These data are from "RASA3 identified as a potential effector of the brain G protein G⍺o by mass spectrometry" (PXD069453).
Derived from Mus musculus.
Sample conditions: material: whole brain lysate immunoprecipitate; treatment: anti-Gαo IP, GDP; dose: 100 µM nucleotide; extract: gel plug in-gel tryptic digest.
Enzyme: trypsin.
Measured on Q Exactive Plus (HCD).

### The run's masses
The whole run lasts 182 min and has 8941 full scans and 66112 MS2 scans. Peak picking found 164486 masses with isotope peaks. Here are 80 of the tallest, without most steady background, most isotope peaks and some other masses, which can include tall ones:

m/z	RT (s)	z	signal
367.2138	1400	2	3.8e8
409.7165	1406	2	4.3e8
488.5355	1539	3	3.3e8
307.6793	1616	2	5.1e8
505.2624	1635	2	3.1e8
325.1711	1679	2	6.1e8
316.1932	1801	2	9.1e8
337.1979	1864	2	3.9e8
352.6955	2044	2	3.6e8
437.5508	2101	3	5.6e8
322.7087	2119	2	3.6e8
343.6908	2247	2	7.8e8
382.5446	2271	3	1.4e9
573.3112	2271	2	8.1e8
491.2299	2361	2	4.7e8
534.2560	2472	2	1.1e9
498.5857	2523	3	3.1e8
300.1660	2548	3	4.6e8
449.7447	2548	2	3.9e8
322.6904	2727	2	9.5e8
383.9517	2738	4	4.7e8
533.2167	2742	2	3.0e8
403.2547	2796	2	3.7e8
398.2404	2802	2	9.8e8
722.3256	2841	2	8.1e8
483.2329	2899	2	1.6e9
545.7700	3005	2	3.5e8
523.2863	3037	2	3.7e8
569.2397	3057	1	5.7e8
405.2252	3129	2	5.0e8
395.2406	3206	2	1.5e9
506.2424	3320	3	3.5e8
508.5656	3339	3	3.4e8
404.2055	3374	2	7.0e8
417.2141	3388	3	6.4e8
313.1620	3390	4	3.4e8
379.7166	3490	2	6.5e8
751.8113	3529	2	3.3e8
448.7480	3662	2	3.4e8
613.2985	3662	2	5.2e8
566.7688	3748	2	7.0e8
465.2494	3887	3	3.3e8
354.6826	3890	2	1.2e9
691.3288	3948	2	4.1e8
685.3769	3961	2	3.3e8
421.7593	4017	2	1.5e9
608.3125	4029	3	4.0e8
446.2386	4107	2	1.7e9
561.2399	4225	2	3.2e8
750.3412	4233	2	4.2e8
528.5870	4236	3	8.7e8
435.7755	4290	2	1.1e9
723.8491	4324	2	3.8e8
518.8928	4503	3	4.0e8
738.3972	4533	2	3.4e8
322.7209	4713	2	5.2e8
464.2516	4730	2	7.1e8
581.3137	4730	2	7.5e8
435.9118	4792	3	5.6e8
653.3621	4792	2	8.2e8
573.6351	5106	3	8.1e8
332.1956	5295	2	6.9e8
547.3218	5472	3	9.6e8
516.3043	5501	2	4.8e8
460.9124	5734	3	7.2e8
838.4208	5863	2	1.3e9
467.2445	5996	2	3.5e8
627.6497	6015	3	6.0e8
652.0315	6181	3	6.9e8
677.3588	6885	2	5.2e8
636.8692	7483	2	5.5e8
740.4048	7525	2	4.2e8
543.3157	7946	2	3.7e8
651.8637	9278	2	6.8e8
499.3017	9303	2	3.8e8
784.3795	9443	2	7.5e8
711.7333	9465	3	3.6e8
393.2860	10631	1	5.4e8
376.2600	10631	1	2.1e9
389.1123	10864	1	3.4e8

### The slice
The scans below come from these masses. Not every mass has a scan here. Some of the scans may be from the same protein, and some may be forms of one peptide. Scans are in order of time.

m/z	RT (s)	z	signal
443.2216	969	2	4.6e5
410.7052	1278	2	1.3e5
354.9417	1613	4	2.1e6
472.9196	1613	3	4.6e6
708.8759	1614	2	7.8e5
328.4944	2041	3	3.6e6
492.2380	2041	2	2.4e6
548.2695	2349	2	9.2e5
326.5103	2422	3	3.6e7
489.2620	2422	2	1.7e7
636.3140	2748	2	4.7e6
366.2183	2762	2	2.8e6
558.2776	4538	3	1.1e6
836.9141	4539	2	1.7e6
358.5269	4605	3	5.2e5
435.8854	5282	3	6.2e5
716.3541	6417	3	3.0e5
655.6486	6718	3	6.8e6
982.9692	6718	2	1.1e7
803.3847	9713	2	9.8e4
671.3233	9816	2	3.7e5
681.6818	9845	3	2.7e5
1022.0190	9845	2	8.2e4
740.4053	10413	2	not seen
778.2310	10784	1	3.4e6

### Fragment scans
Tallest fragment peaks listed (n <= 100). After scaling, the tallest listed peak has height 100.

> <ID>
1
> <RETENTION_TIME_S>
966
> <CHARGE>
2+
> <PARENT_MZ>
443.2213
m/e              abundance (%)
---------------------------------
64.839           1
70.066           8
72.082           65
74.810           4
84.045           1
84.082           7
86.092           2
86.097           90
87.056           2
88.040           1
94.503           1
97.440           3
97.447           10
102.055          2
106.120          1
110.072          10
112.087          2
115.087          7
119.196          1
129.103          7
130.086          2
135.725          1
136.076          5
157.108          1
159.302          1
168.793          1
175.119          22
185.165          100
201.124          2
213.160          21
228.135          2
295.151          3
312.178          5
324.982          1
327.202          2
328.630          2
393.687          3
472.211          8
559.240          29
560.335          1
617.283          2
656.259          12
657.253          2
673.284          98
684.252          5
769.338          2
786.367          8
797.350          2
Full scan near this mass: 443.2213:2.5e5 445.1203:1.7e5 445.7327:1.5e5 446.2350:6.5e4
Sequences that fit:
1. VINSC(cam)HR (very strong, 99%)
Source protein: T-complex protein 1 subunit epsilon (Cct5, P80316)
Marked peaks: 72.082 [immonium V], 86.097 [immonium L/I], 87.056 [immonium N], 110.072 [immonium H], 112.087 [immonium R-17], 157.108 [y1-18], 175.119 [y1], 185.165 [a2], 213.160 [b2], 228.135 [int. IN], 295.151 [y2-17], 312.178 [y2], 327.202 [b3], 328.630 [y5-17^2+], 393.687 [y6^2+], 472.211 [y3], 559.240 [y4], 656.259 [y5-17], 673.284 [y5], 769.338 [y6-17], 786.367 [y6]

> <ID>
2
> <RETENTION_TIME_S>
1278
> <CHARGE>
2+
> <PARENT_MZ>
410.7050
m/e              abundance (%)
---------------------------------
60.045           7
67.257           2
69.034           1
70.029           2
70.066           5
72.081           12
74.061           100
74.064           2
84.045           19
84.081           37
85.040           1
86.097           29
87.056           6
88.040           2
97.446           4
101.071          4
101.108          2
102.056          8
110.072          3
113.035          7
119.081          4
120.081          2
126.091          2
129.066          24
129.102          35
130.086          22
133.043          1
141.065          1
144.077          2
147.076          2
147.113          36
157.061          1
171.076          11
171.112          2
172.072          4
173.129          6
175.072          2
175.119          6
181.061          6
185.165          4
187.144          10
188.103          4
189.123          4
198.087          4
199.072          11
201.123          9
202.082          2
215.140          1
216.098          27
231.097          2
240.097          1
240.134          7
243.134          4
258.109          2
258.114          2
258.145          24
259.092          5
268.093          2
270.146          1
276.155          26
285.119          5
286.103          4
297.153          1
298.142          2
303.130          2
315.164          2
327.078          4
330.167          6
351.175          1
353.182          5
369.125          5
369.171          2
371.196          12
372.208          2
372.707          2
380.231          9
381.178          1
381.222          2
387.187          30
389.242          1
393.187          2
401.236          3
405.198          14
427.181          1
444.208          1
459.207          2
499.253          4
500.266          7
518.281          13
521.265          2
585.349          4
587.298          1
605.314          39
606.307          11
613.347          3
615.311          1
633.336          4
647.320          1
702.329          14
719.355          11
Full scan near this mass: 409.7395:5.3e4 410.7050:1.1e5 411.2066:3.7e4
Sequences that fit:
1. TNSLEEK (very strong, 99%)
Source protein: Glutamate decarboxylase 1 (Gad1, P48318)
Marked peaks: 60.045 [immonium S], 74.061 [a1], 84.045 [immonium E-18], 84.081 [immonium K-17], 86.097 [immonium L/I], 87.056 [immonium N], 101.108 [immonium K], 102.056 [immonium E], 129.102 [y1-18], 130.086 [y1-17], 147.113 [y1], 173.129 [int. SL-28], 188.103 [a2], 198.087 [b2-18], 199.072 [b2-17], 201.123 [int. SL], 202.082 [int. NS], 215.140 [int. LE-28], 216.098 [b2], 231.097 [int. EE-28], 243.134 [int. LE], 258.145 [y2-18], 259.092 [int. EE], 276.155 [y2], 285.119 [b3-18], 286.103 [b3-17], 297.153 [int. NSL-18], 303.130 [b3], 315.164 [int. NSL], 330.167 [int. SLE], 351.175 [y6-18^2+], 387.187 [y3-18], 405.198 [y3], 444.208 [int. NSLE], 459.207 [int. SLEE], 500.266 [y4-18], 518.281 [y4], 587.298 [y5-18], 605.314 [y5], 702.329 [y6-17], 719.355 [y6]

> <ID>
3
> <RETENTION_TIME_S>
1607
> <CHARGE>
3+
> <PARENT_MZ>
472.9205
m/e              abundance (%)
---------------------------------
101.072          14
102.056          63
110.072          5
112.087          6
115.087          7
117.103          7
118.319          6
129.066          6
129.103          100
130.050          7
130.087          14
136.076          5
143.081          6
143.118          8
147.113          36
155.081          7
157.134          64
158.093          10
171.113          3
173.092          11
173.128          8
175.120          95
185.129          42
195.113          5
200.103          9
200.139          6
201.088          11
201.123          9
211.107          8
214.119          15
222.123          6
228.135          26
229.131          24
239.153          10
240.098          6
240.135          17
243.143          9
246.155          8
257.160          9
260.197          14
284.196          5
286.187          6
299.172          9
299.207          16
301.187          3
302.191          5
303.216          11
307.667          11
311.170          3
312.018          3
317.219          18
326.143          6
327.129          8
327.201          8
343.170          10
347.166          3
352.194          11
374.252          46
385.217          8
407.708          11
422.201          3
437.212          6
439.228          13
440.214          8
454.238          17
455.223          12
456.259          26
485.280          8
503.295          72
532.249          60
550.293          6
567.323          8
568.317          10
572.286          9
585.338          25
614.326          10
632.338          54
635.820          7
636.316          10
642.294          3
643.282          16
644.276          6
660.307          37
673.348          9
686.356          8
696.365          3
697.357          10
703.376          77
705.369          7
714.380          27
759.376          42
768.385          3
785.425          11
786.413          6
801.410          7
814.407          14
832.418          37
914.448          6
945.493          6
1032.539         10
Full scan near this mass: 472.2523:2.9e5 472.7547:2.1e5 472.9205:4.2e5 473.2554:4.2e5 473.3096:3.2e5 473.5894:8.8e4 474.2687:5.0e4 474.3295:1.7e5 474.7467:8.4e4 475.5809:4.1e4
Sequences that fit:
1. KQQSLEAEEAKR (very strong, 99%)
Source protein: Drebrin (Dbn1, Q9QXS6)
Marked peaks: 101.072 [immonium Q], 102.056 [immonium E], 112.087 [immonium R-17], 158.093 [y1-17], 173.092 [int. EA-28], 173.128 [int. SL-28], 175.120 [y1], 200.139 [int. AK], 201.088 [int. EA], 201.123 [int. SL], 239.153 [b2-18], 240.135 [b2-17], 243.143 [y4-18^2+], 257.160 [b2], 286.187 [y2-17], 303.216 [y2], 307.667 [y5-18^2+], 352.194 [y6^2+], 374.252 [y3], 385.217 [b3], 407.708 [y7-18^2+], 454.238 [b4-18], 455.223 [b4-17], 485.280 [y4-18], 503.295 [y4], 567.323 [b5-18], 568.317 [b5-17], 572.286 [y10-17^2+], 585.338 [b5], 614.326 [y5-18], 632.338 [y5], 635.820 [y11-18^2+], 636.316 [y11-17^2+], 686.356 [y6-17], 696.365 [b6-18], 697.357 [b6-17], 703.376 [y6], 714.380 [b6], 768.385 [b7-17], 785.425 [b7], 814.407 [y7-18], 832.418 [y7], 945.493 [y8], 1032.539 [y9]

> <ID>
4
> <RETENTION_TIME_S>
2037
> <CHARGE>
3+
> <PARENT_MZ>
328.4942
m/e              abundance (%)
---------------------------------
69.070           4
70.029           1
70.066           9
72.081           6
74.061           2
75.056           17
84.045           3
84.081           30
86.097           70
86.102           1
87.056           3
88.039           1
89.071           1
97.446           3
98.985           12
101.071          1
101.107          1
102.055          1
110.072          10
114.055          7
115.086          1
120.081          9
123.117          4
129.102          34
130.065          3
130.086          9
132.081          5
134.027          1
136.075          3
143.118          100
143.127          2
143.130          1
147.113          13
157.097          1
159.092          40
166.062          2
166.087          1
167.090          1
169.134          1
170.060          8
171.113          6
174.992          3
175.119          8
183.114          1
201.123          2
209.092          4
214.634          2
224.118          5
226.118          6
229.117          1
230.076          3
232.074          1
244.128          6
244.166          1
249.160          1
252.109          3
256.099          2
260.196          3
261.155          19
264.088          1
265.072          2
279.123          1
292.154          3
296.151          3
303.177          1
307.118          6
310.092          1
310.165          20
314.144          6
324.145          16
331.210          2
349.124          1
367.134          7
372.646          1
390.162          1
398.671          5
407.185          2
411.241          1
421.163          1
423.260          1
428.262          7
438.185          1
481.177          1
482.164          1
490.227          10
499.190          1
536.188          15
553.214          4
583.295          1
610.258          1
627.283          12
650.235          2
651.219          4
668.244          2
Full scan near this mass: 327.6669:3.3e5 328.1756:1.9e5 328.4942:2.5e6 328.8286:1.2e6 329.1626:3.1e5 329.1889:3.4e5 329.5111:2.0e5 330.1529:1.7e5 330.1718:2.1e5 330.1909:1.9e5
Sequences that fit:
1. GIWHNDNK (very strong, 99%)
Source protein: Creatine kinase B-type (Ckb, Q04447) (or a close relative)
Marked peaks: 74.061 [y1^2+], 84.081 [immonium K-17], 86.097 [immonium L/I], 87.056 [immonium N], 88.039 [immonium D], 101.107 [immonium K], 110.072 [immonium H], 129.102 [y1-18], 130.086 [y1-17], 143.118 [a2], 147.113 [y1], 159.092 [immonium W], 171.113 [b2], 230.076 [int. ND], 244.128 [y2-17], 252.109 [int. HN], 261.155 [y2], 296.151 [int. WH-28], 314.144 [y5^2+], 324.145 [int. WH], 367.134 [int. HND], 398.671 [y6-17^2+], 407.185 [y6^2+], 438.185 [int. WHN], 481.177 [int. HNDN], 490.227 [y4], 553.214 [int. WHND], 610.258 [y5-17], 627.283 [y5]

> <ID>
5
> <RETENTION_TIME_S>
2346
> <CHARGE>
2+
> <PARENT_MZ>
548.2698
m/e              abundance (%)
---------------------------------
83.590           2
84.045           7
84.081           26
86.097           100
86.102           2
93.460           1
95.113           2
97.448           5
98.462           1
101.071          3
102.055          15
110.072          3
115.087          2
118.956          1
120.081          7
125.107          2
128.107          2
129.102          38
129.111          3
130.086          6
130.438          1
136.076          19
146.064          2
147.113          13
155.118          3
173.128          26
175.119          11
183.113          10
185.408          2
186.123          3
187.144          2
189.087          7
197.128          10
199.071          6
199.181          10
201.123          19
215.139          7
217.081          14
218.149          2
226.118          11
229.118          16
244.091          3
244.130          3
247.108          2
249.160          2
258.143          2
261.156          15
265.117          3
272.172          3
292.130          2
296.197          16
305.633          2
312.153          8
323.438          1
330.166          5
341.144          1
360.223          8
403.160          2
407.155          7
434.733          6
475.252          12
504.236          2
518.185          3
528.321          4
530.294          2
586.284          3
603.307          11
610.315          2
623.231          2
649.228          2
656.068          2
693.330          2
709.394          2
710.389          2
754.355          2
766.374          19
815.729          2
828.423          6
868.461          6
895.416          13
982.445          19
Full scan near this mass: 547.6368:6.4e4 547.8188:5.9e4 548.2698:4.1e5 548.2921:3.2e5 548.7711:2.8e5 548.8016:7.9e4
Sequences that fit:
1. LSEYQDVNK (very strong, 99%)
Source protein: Rho GTPase-activating protein 44 (Arhgap44, Q5SSM3)
Marked peaks: 84.045 [immonium E-18], 84.081 [immonium K-17], 86.097 [immonium L/I], 101.071 [immonium Q], 102.055 [immonium E], 129.102 [y1-18], 130.086 [y1-17], 136.076 [immonium Y], 147.113 [y1], 173.128 [a2], 183.113 [b2-18], 189.087 [int. SE-28], 199.071 [int. SE-18], 201.123 [b2], 217.081 [int. SE], 244.091 [int. QD], 244.130 [y2-17], 261.156 [y2], 292.130 [int. YQ], 312.153 [b3-18], 330.166 [b3], 360.223 [y3], 407.155 [int. YQD], 475.252 [y4], 586.284 [y5-17], 603.307 [y5], 766.374 [y6], 895.416 [y7], 982.445 [y8]

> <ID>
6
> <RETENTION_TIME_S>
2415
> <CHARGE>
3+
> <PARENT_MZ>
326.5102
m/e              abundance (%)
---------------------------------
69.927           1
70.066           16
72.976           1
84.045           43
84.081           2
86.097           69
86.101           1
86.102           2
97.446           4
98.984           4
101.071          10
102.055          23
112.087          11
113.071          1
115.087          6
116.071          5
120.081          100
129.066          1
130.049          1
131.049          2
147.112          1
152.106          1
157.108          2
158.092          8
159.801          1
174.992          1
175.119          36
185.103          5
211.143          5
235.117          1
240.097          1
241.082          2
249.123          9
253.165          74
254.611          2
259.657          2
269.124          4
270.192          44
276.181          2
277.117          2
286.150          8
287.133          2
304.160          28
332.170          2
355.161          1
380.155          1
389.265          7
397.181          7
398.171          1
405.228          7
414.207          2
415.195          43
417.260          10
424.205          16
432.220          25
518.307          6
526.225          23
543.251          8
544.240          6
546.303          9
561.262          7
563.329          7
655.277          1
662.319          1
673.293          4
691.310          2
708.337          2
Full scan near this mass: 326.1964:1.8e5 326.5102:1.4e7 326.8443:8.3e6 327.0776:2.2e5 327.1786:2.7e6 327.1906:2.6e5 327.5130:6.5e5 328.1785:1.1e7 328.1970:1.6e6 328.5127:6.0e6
Sequences that fit:
1. LRFEQER (very strong, 99%)
Source protein: Drebrin (Dbn1, Q9QXS6) (or a close relative)
Marked peaks: 84.045 [immonium E-18], 86.097 [immonium L/I], 101.071 [immonium Q], 102.055 [immonium E], 112.087 [immonium R-17], 120.081 [immonium F], 157.108 [y1-18], 158.092 [y1-17], 175.119 [y1], 249.123 [int. FE-28], 253.165 [b2-17], 270.192 [b2], 277.117 [int. FE], 286.150 [y2-18], 287.133 [y2-17], 304.160 [y2], 389.265 [a3], 414.207 [y3-18], 415.195 [y3-17], 417.260 [b3], 424.205 [y6-17^2+], 432.220 [y3], 518.307 [a4], 543.251 [y4-18], 544.240 [y4-17], 546.303 [b4], 561.262 [y4], 691.310 [y5-17], 708.337 [y5]

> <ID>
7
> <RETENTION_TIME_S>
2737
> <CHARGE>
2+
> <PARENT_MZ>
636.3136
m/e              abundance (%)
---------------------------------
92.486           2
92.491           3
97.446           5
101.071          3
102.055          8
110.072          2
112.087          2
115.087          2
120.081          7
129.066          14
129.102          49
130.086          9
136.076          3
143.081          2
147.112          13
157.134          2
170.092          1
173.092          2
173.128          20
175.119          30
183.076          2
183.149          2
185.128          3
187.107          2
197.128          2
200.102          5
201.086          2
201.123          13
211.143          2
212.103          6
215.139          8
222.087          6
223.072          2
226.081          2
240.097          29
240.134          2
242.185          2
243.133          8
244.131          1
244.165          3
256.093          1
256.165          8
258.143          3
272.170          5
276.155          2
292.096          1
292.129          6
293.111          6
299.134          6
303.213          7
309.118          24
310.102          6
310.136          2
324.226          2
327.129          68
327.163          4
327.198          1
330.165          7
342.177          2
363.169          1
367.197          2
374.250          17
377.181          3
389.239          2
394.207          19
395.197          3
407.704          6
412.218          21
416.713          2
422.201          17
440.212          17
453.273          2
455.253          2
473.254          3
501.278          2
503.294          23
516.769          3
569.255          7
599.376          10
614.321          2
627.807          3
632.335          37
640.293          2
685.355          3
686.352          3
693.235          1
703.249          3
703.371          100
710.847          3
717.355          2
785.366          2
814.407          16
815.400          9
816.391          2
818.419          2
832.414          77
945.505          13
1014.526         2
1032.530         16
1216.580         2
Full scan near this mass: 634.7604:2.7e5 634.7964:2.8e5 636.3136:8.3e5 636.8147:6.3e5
Compared with scan 3, the neutral mass is about 145.13 Da lighter. The peaks in common include that scan's y2, y3, y4, y5, y6, y7, y8 and y9. Shifted by that mass: that scan's b3 to 240.097 (b2 here), b5 to 440.212 (b4 here), b6 to 569.255 (b5 here), b7 to 640.293 (b6 here).
Sequences that fit:
1. (pyro)-QQSLEAEEAKR (very strong, 99%)
Source protein: Drebrin (Dbn1, Q9QXS6)
Marked peaks: 101.071 [immonium Q], 102.055 [immonium E], 112.087 [immonium R-17], 173.092 [int. EA-28], 173.128 [int. SL-28], 175.119 [y1], 183.076 [int. EA-18], 201.086 [int. EA], 201.123 [int. SL], 212.103 [a2], 215.139 [int. LE-28], 222.087 [b2-18], 223.072 [b2-17], 240.097 [b2], 243.133 [int. LE], 299.134 [a3], 303.213 [y2], 309.118 [b3-18], 310.102 [b3-17], 327.129 [b3], 330.165 [int. SLE], 374.250 [y3], 407.704 [y7-18^2+], 412.218 [a4], 416.713 [y7^2+], 422.201 [b4-18], 440.212 [b4], 473.254 [y8^2+], 503.294 [y4], 516.769 [y9^2+], 569.255 [b5], 614.321 [y5-18], 627.807 [parent-17^2+], 632.335 [y5], 640.293 [b6], 685.355 [y6-18], 686.352 [y6-17], 703.371 [y6], 814.407 [y7-18], 832.414 [y7], 945.505 [y8], 1014.526 [y9-18], 1032.530 [y9]

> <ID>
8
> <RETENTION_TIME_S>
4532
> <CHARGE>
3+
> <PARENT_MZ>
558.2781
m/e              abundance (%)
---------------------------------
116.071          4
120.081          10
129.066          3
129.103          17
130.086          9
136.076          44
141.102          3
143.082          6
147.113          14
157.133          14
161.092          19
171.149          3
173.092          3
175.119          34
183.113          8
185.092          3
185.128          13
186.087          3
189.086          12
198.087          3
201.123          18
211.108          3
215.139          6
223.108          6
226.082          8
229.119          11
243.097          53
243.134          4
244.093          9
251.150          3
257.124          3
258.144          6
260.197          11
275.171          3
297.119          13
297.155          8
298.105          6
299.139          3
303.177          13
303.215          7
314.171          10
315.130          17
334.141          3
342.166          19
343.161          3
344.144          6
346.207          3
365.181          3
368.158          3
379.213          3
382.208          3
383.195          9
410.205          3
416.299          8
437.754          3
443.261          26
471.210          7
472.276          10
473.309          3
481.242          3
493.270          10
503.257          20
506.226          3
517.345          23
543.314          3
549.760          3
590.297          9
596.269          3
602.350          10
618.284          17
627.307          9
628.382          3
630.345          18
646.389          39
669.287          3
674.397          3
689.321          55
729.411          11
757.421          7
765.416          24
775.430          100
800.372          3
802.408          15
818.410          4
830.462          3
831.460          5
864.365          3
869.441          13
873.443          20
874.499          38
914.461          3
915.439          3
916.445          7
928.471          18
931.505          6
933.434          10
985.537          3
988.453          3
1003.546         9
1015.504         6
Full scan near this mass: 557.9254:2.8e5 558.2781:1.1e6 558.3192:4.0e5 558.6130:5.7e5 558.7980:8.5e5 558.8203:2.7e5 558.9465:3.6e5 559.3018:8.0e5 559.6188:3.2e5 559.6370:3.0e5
Sequences that fit:
1. LEQGQAIDDLM(ox)PAQK (strong, 90%)
Source protein: Creatine kinase B-type (Ckb, Q04447)
Marked peaks: 129.103 [y1-18], 130.086 [y1-17], 147.113 [y1], 215.139 [a2], 243.134 [b2], 258.144 [y2-17], 275.171 [y2], 346.207 [y3], 410.205 [b4-18], 443.261 [y4], 590.297 [y5], 627.307 [b6], 818.410 [y7], 869.441 [y8-64], 933.434 [y8]

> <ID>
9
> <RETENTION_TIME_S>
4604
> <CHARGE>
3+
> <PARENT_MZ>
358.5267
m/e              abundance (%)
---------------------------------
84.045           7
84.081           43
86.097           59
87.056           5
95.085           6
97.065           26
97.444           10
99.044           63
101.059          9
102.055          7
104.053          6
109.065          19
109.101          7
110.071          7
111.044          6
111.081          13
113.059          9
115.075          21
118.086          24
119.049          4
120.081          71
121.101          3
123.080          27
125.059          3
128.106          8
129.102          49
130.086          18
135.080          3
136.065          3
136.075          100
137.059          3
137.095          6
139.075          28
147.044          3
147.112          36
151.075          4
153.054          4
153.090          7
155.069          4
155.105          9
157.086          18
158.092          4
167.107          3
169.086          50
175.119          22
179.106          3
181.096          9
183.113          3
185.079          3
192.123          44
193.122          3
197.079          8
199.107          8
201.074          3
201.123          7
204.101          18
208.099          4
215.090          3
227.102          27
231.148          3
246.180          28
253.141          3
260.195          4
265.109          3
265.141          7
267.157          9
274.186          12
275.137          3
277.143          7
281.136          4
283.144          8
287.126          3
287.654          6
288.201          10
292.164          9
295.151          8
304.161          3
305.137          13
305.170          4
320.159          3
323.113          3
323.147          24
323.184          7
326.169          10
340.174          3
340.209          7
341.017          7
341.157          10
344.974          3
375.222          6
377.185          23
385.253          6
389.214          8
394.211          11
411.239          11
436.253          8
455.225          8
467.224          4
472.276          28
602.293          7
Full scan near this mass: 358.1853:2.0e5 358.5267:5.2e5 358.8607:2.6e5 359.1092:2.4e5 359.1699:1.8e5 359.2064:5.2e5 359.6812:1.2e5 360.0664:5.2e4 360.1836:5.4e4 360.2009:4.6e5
Sequences that fit:
1. YKYFPEVK (very strong, 99%)
Source protein: Glutamate decarboxylase 1 (Gad1, P48318)
Marked peaks: 84.045 [immonium E-18], 84.081 [immonium K-17], 102.055 [immonium E], 120.081 [immonium F], 129.102 [y1-18], 130.086 [y1-17], 136.075 [immonium Y], 147.112 [y1], 246.180 [y2], 275.137 [b2-17], 292.164 [b2], 326.169 [int. PEV], 375.222 [y3], 455.225 [b3], 472.276 [y4], 602.293 [b4]

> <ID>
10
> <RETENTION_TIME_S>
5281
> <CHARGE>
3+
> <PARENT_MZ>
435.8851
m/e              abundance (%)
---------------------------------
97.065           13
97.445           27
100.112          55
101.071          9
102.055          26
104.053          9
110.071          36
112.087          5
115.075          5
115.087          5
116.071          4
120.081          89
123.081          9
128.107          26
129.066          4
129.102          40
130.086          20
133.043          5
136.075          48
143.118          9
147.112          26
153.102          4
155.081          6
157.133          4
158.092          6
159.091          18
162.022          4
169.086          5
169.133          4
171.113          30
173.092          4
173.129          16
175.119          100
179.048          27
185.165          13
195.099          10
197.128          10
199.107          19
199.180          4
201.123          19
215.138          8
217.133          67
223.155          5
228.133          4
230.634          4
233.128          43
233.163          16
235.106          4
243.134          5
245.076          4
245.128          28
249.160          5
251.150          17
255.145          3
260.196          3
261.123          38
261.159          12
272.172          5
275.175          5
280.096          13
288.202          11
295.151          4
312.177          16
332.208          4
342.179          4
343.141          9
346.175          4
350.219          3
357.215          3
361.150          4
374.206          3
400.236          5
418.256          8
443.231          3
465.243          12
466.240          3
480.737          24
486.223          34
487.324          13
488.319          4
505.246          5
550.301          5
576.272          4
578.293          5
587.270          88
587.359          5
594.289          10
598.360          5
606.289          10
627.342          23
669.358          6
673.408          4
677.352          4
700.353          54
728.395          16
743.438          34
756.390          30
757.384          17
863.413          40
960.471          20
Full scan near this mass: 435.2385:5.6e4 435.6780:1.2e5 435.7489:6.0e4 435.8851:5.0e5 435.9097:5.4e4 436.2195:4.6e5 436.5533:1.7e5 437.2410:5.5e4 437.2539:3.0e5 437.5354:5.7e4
Sequences that fit:
1. TPFPYITC(pam)HR (strong, 90%)
Source protein: Drebrin (Dbn1, Q9QXS6)
Marked peaks: 110.071 [immonium H], 112.087 [immonium R-17], 120.081 [immonium F], 136.075 [immonium Y], 158.092 [y1-17], 171.113 [a2], 175.119 [y1], 199.107 [b2], 295.151 [y2-17], 312.177 [y2], 342.179 [int. PFP], 346.175 [b3], 374.206 [int. PYI], 443.231 [b4], 480.737 [y7^2+], 486.223 [y3], 505.246 [int. PFPY], 578.293 [a5], 587.270 [y4], 594.289 [y9-17^2+], 606.289 [b5], 700.353 [y5], 863.413 [y6], 960.471 [y7]

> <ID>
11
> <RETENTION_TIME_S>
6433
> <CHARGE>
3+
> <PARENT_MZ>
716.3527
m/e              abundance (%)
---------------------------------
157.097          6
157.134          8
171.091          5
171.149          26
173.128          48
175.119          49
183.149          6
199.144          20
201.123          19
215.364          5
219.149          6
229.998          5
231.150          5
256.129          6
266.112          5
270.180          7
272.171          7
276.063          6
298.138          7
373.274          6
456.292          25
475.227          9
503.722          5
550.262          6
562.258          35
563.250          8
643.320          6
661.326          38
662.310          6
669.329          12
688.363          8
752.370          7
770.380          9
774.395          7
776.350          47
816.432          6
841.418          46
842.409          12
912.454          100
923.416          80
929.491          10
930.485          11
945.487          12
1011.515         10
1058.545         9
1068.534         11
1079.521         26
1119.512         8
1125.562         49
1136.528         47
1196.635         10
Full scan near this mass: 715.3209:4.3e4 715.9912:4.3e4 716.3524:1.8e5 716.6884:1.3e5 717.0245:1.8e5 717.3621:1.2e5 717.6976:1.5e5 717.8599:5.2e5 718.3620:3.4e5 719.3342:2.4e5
Sequences that fit:
1. (+26)-RGTGGVDTAAVGGVFDVSNADR (weak, 60%)
Source protein: Creatine kinase B-type (Ckb, Q04447), if the peptide is right
Marked peaks: 157.097 [int. GV], 175.119 [y1], 475.227 [y4], 562.258 [y5], 643.320 [y6-18], 661.326 [y6], 669.329 [b7], 752.370 [b8-18], 770.380 [b8], 776.350 [y7], 841.418 [b9], 912.454 [b10], 923.416 [y8], 1011.515 [b11], 1068.534 [b12], 1079.521 [y10], 1119.512 [y11-17], 1125.562 [b13], 1136.528 [y11]

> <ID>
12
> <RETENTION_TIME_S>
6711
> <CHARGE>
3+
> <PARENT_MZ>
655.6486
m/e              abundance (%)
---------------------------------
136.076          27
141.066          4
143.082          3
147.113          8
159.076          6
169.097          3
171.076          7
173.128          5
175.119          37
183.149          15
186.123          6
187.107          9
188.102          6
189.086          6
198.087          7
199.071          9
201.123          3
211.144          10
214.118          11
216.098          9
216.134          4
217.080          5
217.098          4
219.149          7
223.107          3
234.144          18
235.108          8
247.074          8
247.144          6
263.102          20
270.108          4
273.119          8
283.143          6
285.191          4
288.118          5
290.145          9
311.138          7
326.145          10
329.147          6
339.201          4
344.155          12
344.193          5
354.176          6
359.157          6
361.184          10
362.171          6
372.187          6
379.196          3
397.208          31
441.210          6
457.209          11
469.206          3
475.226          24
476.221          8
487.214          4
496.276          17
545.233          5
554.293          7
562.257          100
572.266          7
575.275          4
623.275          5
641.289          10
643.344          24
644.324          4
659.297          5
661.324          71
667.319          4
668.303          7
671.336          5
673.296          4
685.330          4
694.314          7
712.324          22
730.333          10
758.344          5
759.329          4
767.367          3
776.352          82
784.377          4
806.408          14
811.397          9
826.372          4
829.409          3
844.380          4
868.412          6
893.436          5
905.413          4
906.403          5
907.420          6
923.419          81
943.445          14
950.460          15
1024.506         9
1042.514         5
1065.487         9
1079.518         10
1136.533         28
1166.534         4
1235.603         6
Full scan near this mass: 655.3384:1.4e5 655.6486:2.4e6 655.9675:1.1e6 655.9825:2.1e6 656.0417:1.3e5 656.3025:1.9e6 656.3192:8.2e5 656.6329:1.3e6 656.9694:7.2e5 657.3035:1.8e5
Sequences that fit:
1. GTGGVDTAAVGGVFDVSNADR (very strong, 99%)
Source protein: Creatine kinase B-type (Ckb, Q04447)
Marked peaks: 141.066 [b2-18], 143.082 [int. AA], 159.076 [b2], 169.097 [int. VS-18], 175.119 [y1], 187.107 [int. VS], 188.102 [a3], 189.086 [int. DT-28], 198.087 [b3-18], 199.071 [int. DT-18], 214.118 [int. GGV], 216.098 [b3], 217.080 [int. DT], 219.149 [int. VF-28], 235.108 [int. FD-28], 247.144 [int. VF], 263.102 [int. FD], 270.108 [int. DTA-18], 273.119 [b4], 288.118 [int. DTA], 290.145 [y2], 329.147 [int. GGVD], 344.155 [y3-17], 344.193 [a5], 354.176 [b5-18], 359.157 [int. DTAA], 361.184 [y3], 362.171 [int. VFD], 372.187 [b5], 469.206 [b6-18], 475.226 [y4], 487.214 [b6], 545.233 [y5-17], 562.257 [y5], 641.289 [b8-18], 659.297 [b8], 661.324 [y6], 712.324 [b9-18], 730.333 [b9], 758.344 [y7-18], 759.329 [y7-17], 776.352 [y7], 811.397 [b10-18], 829.409 [b10], 868.412 [b11-18], 905.413 [y8-18], 906.403 [y8-17], 923.419 [y8], 943.445 [b12], 1024.506 [b13-18], 1042.514 [b13], 1079.518 [y10], 1136.533 [y11], 1235.603 [y12]
Further peaks fit a co-eluting peptide: NTQPIMDTDGSYFVYSK (3+), giving 147.113 [y1], 234.144 [y2], 397.208 [y3], 441.210 [b4], 496.276 [y4], 554.293 [b5], 643.344 [y5], 685.330 [b6], 806.408 [y6], 893.436 [y7], 950.460 [y8], 1065.487 [y9], 1166.534 [y10]

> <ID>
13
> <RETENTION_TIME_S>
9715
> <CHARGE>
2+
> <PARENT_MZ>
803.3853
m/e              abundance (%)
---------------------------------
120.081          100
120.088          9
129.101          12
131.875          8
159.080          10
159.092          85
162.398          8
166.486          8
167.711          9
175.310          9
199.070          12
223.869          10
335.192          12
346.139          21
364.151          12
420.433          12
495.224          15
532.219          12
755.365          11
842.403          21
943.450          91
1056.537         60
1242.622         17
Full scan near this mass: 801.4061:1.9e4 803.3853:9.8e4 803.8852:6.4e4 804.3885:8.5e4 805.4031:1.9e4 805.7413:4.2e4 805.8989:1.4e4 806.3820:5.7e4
Sequences that fit:
1. ESFWITSFLC(cam)STK (very strong, 99%)
Source protein: Dedicator of cytokinesis protein 4 (Dock4, P59764)
Marked peaks: 120.081 [immonium F], 129.101 [y1-18], 159.092 [immonium W], 199.070 [b2-18], 335.192 [y3], 346.139 [b3-18], 364.151 [b3], 495.224 [y4], 532.219 [b4-18], 755.365 [y6], 842.403 [y7], 943.450 [y8], 1056.537 [y9], 1242.622 [y10]

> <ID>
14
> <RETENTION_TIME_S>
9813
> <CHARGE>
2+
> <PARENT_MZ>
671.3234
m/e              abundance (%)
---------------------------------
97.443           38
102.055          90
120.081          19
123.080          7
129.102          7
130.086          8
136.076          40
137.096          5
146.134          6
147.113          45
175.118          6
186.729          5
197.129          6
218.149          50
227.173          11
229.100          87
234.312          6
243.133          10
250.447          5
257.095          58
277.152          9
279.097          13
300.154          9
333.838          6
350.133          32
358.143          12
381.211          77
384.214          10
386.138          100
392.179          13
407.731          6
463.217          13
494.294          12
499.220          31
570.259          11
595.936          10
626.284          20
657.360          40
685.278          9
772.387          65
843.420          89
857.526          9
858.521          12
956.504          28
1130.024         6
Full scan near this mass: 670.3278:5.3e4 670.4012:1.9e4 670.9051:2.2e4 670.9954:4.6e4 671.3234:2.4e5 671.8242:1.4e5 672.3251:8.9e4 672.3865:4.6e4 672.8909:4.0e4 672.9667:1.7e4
Sequences that fit:
1. C(pyrocam)LELADYLYAK (moderate, 75%)
Source protein: Glutamate decarboxylase 1 (Gad1, P48318), if the peptide is right
Marked peaks: 102.055 [immonium E], 129.102 [y1-18], 130.086 [y1-17], 136.076 [immonium Y], 147.113 [y1], 218.149 [y2], 229.100 [a2], 243.133 [int. LE], 257.095 [b2], 277.152 [int. YL], 279.097 [int. DY], 300.154 [int. LAD], 350.133 [int. ADY], 358.143 [a3], 381.211 [y3], 386.138 [b3], 392.179 [int. DYL], 463.217 [int. LADY], 494.294 [y4], 499.220 [b4], 570.259 [b5], 657.360 [y5], 685.278 [b6], 772.387 [y6], 843.420 [y7], 956.504 [y8]

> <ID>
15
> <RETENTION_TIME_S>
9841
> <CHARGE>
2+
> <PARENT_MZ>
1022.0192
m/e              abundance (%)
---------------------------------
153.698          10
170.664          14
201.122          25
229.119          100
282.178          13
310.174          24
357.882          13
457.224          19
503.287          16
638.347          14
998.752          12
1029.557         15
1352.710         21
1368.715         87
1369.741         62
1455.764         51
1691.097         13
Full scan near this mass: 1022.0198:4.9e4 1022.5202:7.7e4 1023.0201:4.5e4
Sequences that fit:
1. EVVEMSPLENAIEVLENK (strong, 90%)
Source protein: Dedicator of cytokinesis protein 4 (Dock4, P59764)
Marked peaks: 201.122 [a2], 229.119 [b2], 310.174 [b3-18], 457.224 [b4], 503.287 [y4], 638.347 [int. PLENAI], 1029.557 [y9], 1368.715 [y12], 1455.764 [y13]

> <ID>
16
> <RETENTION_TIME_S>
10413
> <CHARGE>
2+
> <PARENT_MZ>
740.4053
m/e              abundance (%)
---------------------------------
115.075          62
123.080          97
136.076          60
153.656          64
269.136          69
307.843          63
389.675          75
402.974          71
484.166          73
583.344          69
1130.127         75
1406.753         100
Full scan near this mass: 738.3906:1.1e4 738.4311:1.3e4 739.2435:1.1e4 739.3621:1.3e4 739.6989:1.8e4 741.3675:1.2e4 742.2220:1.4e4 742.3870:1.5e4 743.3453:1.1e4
Sequences that fit:
1. QELIVHAREAASR (very weak, 30%)
Source protein: Gamma-tubulin complex component 6 (Tubgcp6, G5E8P0), if the peptide is right
Marked peaks: 583.344 [b5]

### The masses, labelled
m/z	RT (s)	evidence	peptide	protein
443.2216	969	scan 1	VINSC(cam)HR	Cct5
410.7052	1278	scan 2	TNSLEEK	Gad1
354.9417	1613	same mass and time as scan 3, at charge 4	KQQSLEAEEAKR	Dbn1
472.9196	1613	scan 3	KQQSLEAEEAKR	Dbn1
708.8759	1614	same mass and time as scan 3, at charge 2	KQQSLEAEEAKR	Dbn1
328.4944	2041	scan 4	GIWHNDNK	Ckb (or a close relative)
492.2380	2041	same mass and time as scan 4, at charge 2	GIWHNDNK	Ckb (or a close relative)
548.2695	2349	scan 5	LSEYQDVNK	Arhgap44
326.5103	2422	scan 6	LRFEQER	Dbn1 (or a close relative)
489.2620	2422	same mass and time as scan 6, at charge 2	LRFEQER	Dbn1 (or a close relative)
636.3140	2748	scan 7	(pyro)-QQSLEAEEAKR	Dbn1
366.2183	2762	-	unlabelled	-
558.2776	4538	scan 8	LEQGQAIDDLM(ox)PAQK	Ckb
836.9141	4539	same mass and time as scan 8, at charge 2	LEQGQAIDDLM(ox)PAQK	Ckb
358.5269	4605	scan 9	YKYFPEVK	Gad1
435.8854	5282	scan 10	TPFPYITC(pam)HR	Dbn1
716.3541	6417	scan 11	(+26)-RGTGGVDTAAVGGVFDVSNADR (uncertain)	Ckb, if the peptide is right
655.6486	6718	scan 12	GTGGVDTAAVGGVFDVSNADR	Ckb
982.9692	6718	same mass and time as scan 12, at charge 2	GTGGVDTAAVGGVFDVSNADR	Ckb
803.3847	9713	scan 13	ESFWITSFLC(cam)STK	Dock4
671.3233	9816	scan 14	C(pyrocam)LELADYLYAK (uncertain)	Gad1, if the peptide is right
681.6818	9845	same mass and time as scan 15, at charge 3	EVVEMSPLENAIEVLENK	Dock4
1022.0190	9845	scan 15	EVVEMSPLENAIEVLENK	Dock4
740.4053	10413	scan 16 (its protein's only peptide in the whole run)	QELIVHAREAASR (only a guess)	Tubgcp6, if the peptide is right (rests on one peptide)
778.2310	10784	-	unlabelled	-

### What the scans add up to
- Scans 2 and 9: 2 peptides of Glutamate decarboxylase 1 (Gad1, P48318). These scans cover residues 53-59 and 264-271 of its 593 residues. Scan 14 may belong here too.
- Scans 3, 6, 7 and 10: 4 peptides of Drebrin (Dbn1, Q9QXS6). These scans cover residues 204-210, 238-249 and 348-357 of its 706 residues. 1 of the peptides could also come from a close relative.
- Scans 4, 8 and 12: 3 peptides of Creatine kinase B-type (Ckb, Q04447). These scans cover residues 216-223, 321-341 and 367-381 of its 381 residues. 1 of the peptides could also come from a close relative. Scan 11 may belong here too.
- Scans 13 and 15: 2 peptides of Dedicator of cytokinesis protein 4 (Dock4, P59764). These scans cover residues 565-577 and 1471-1488 of its 1978 residues.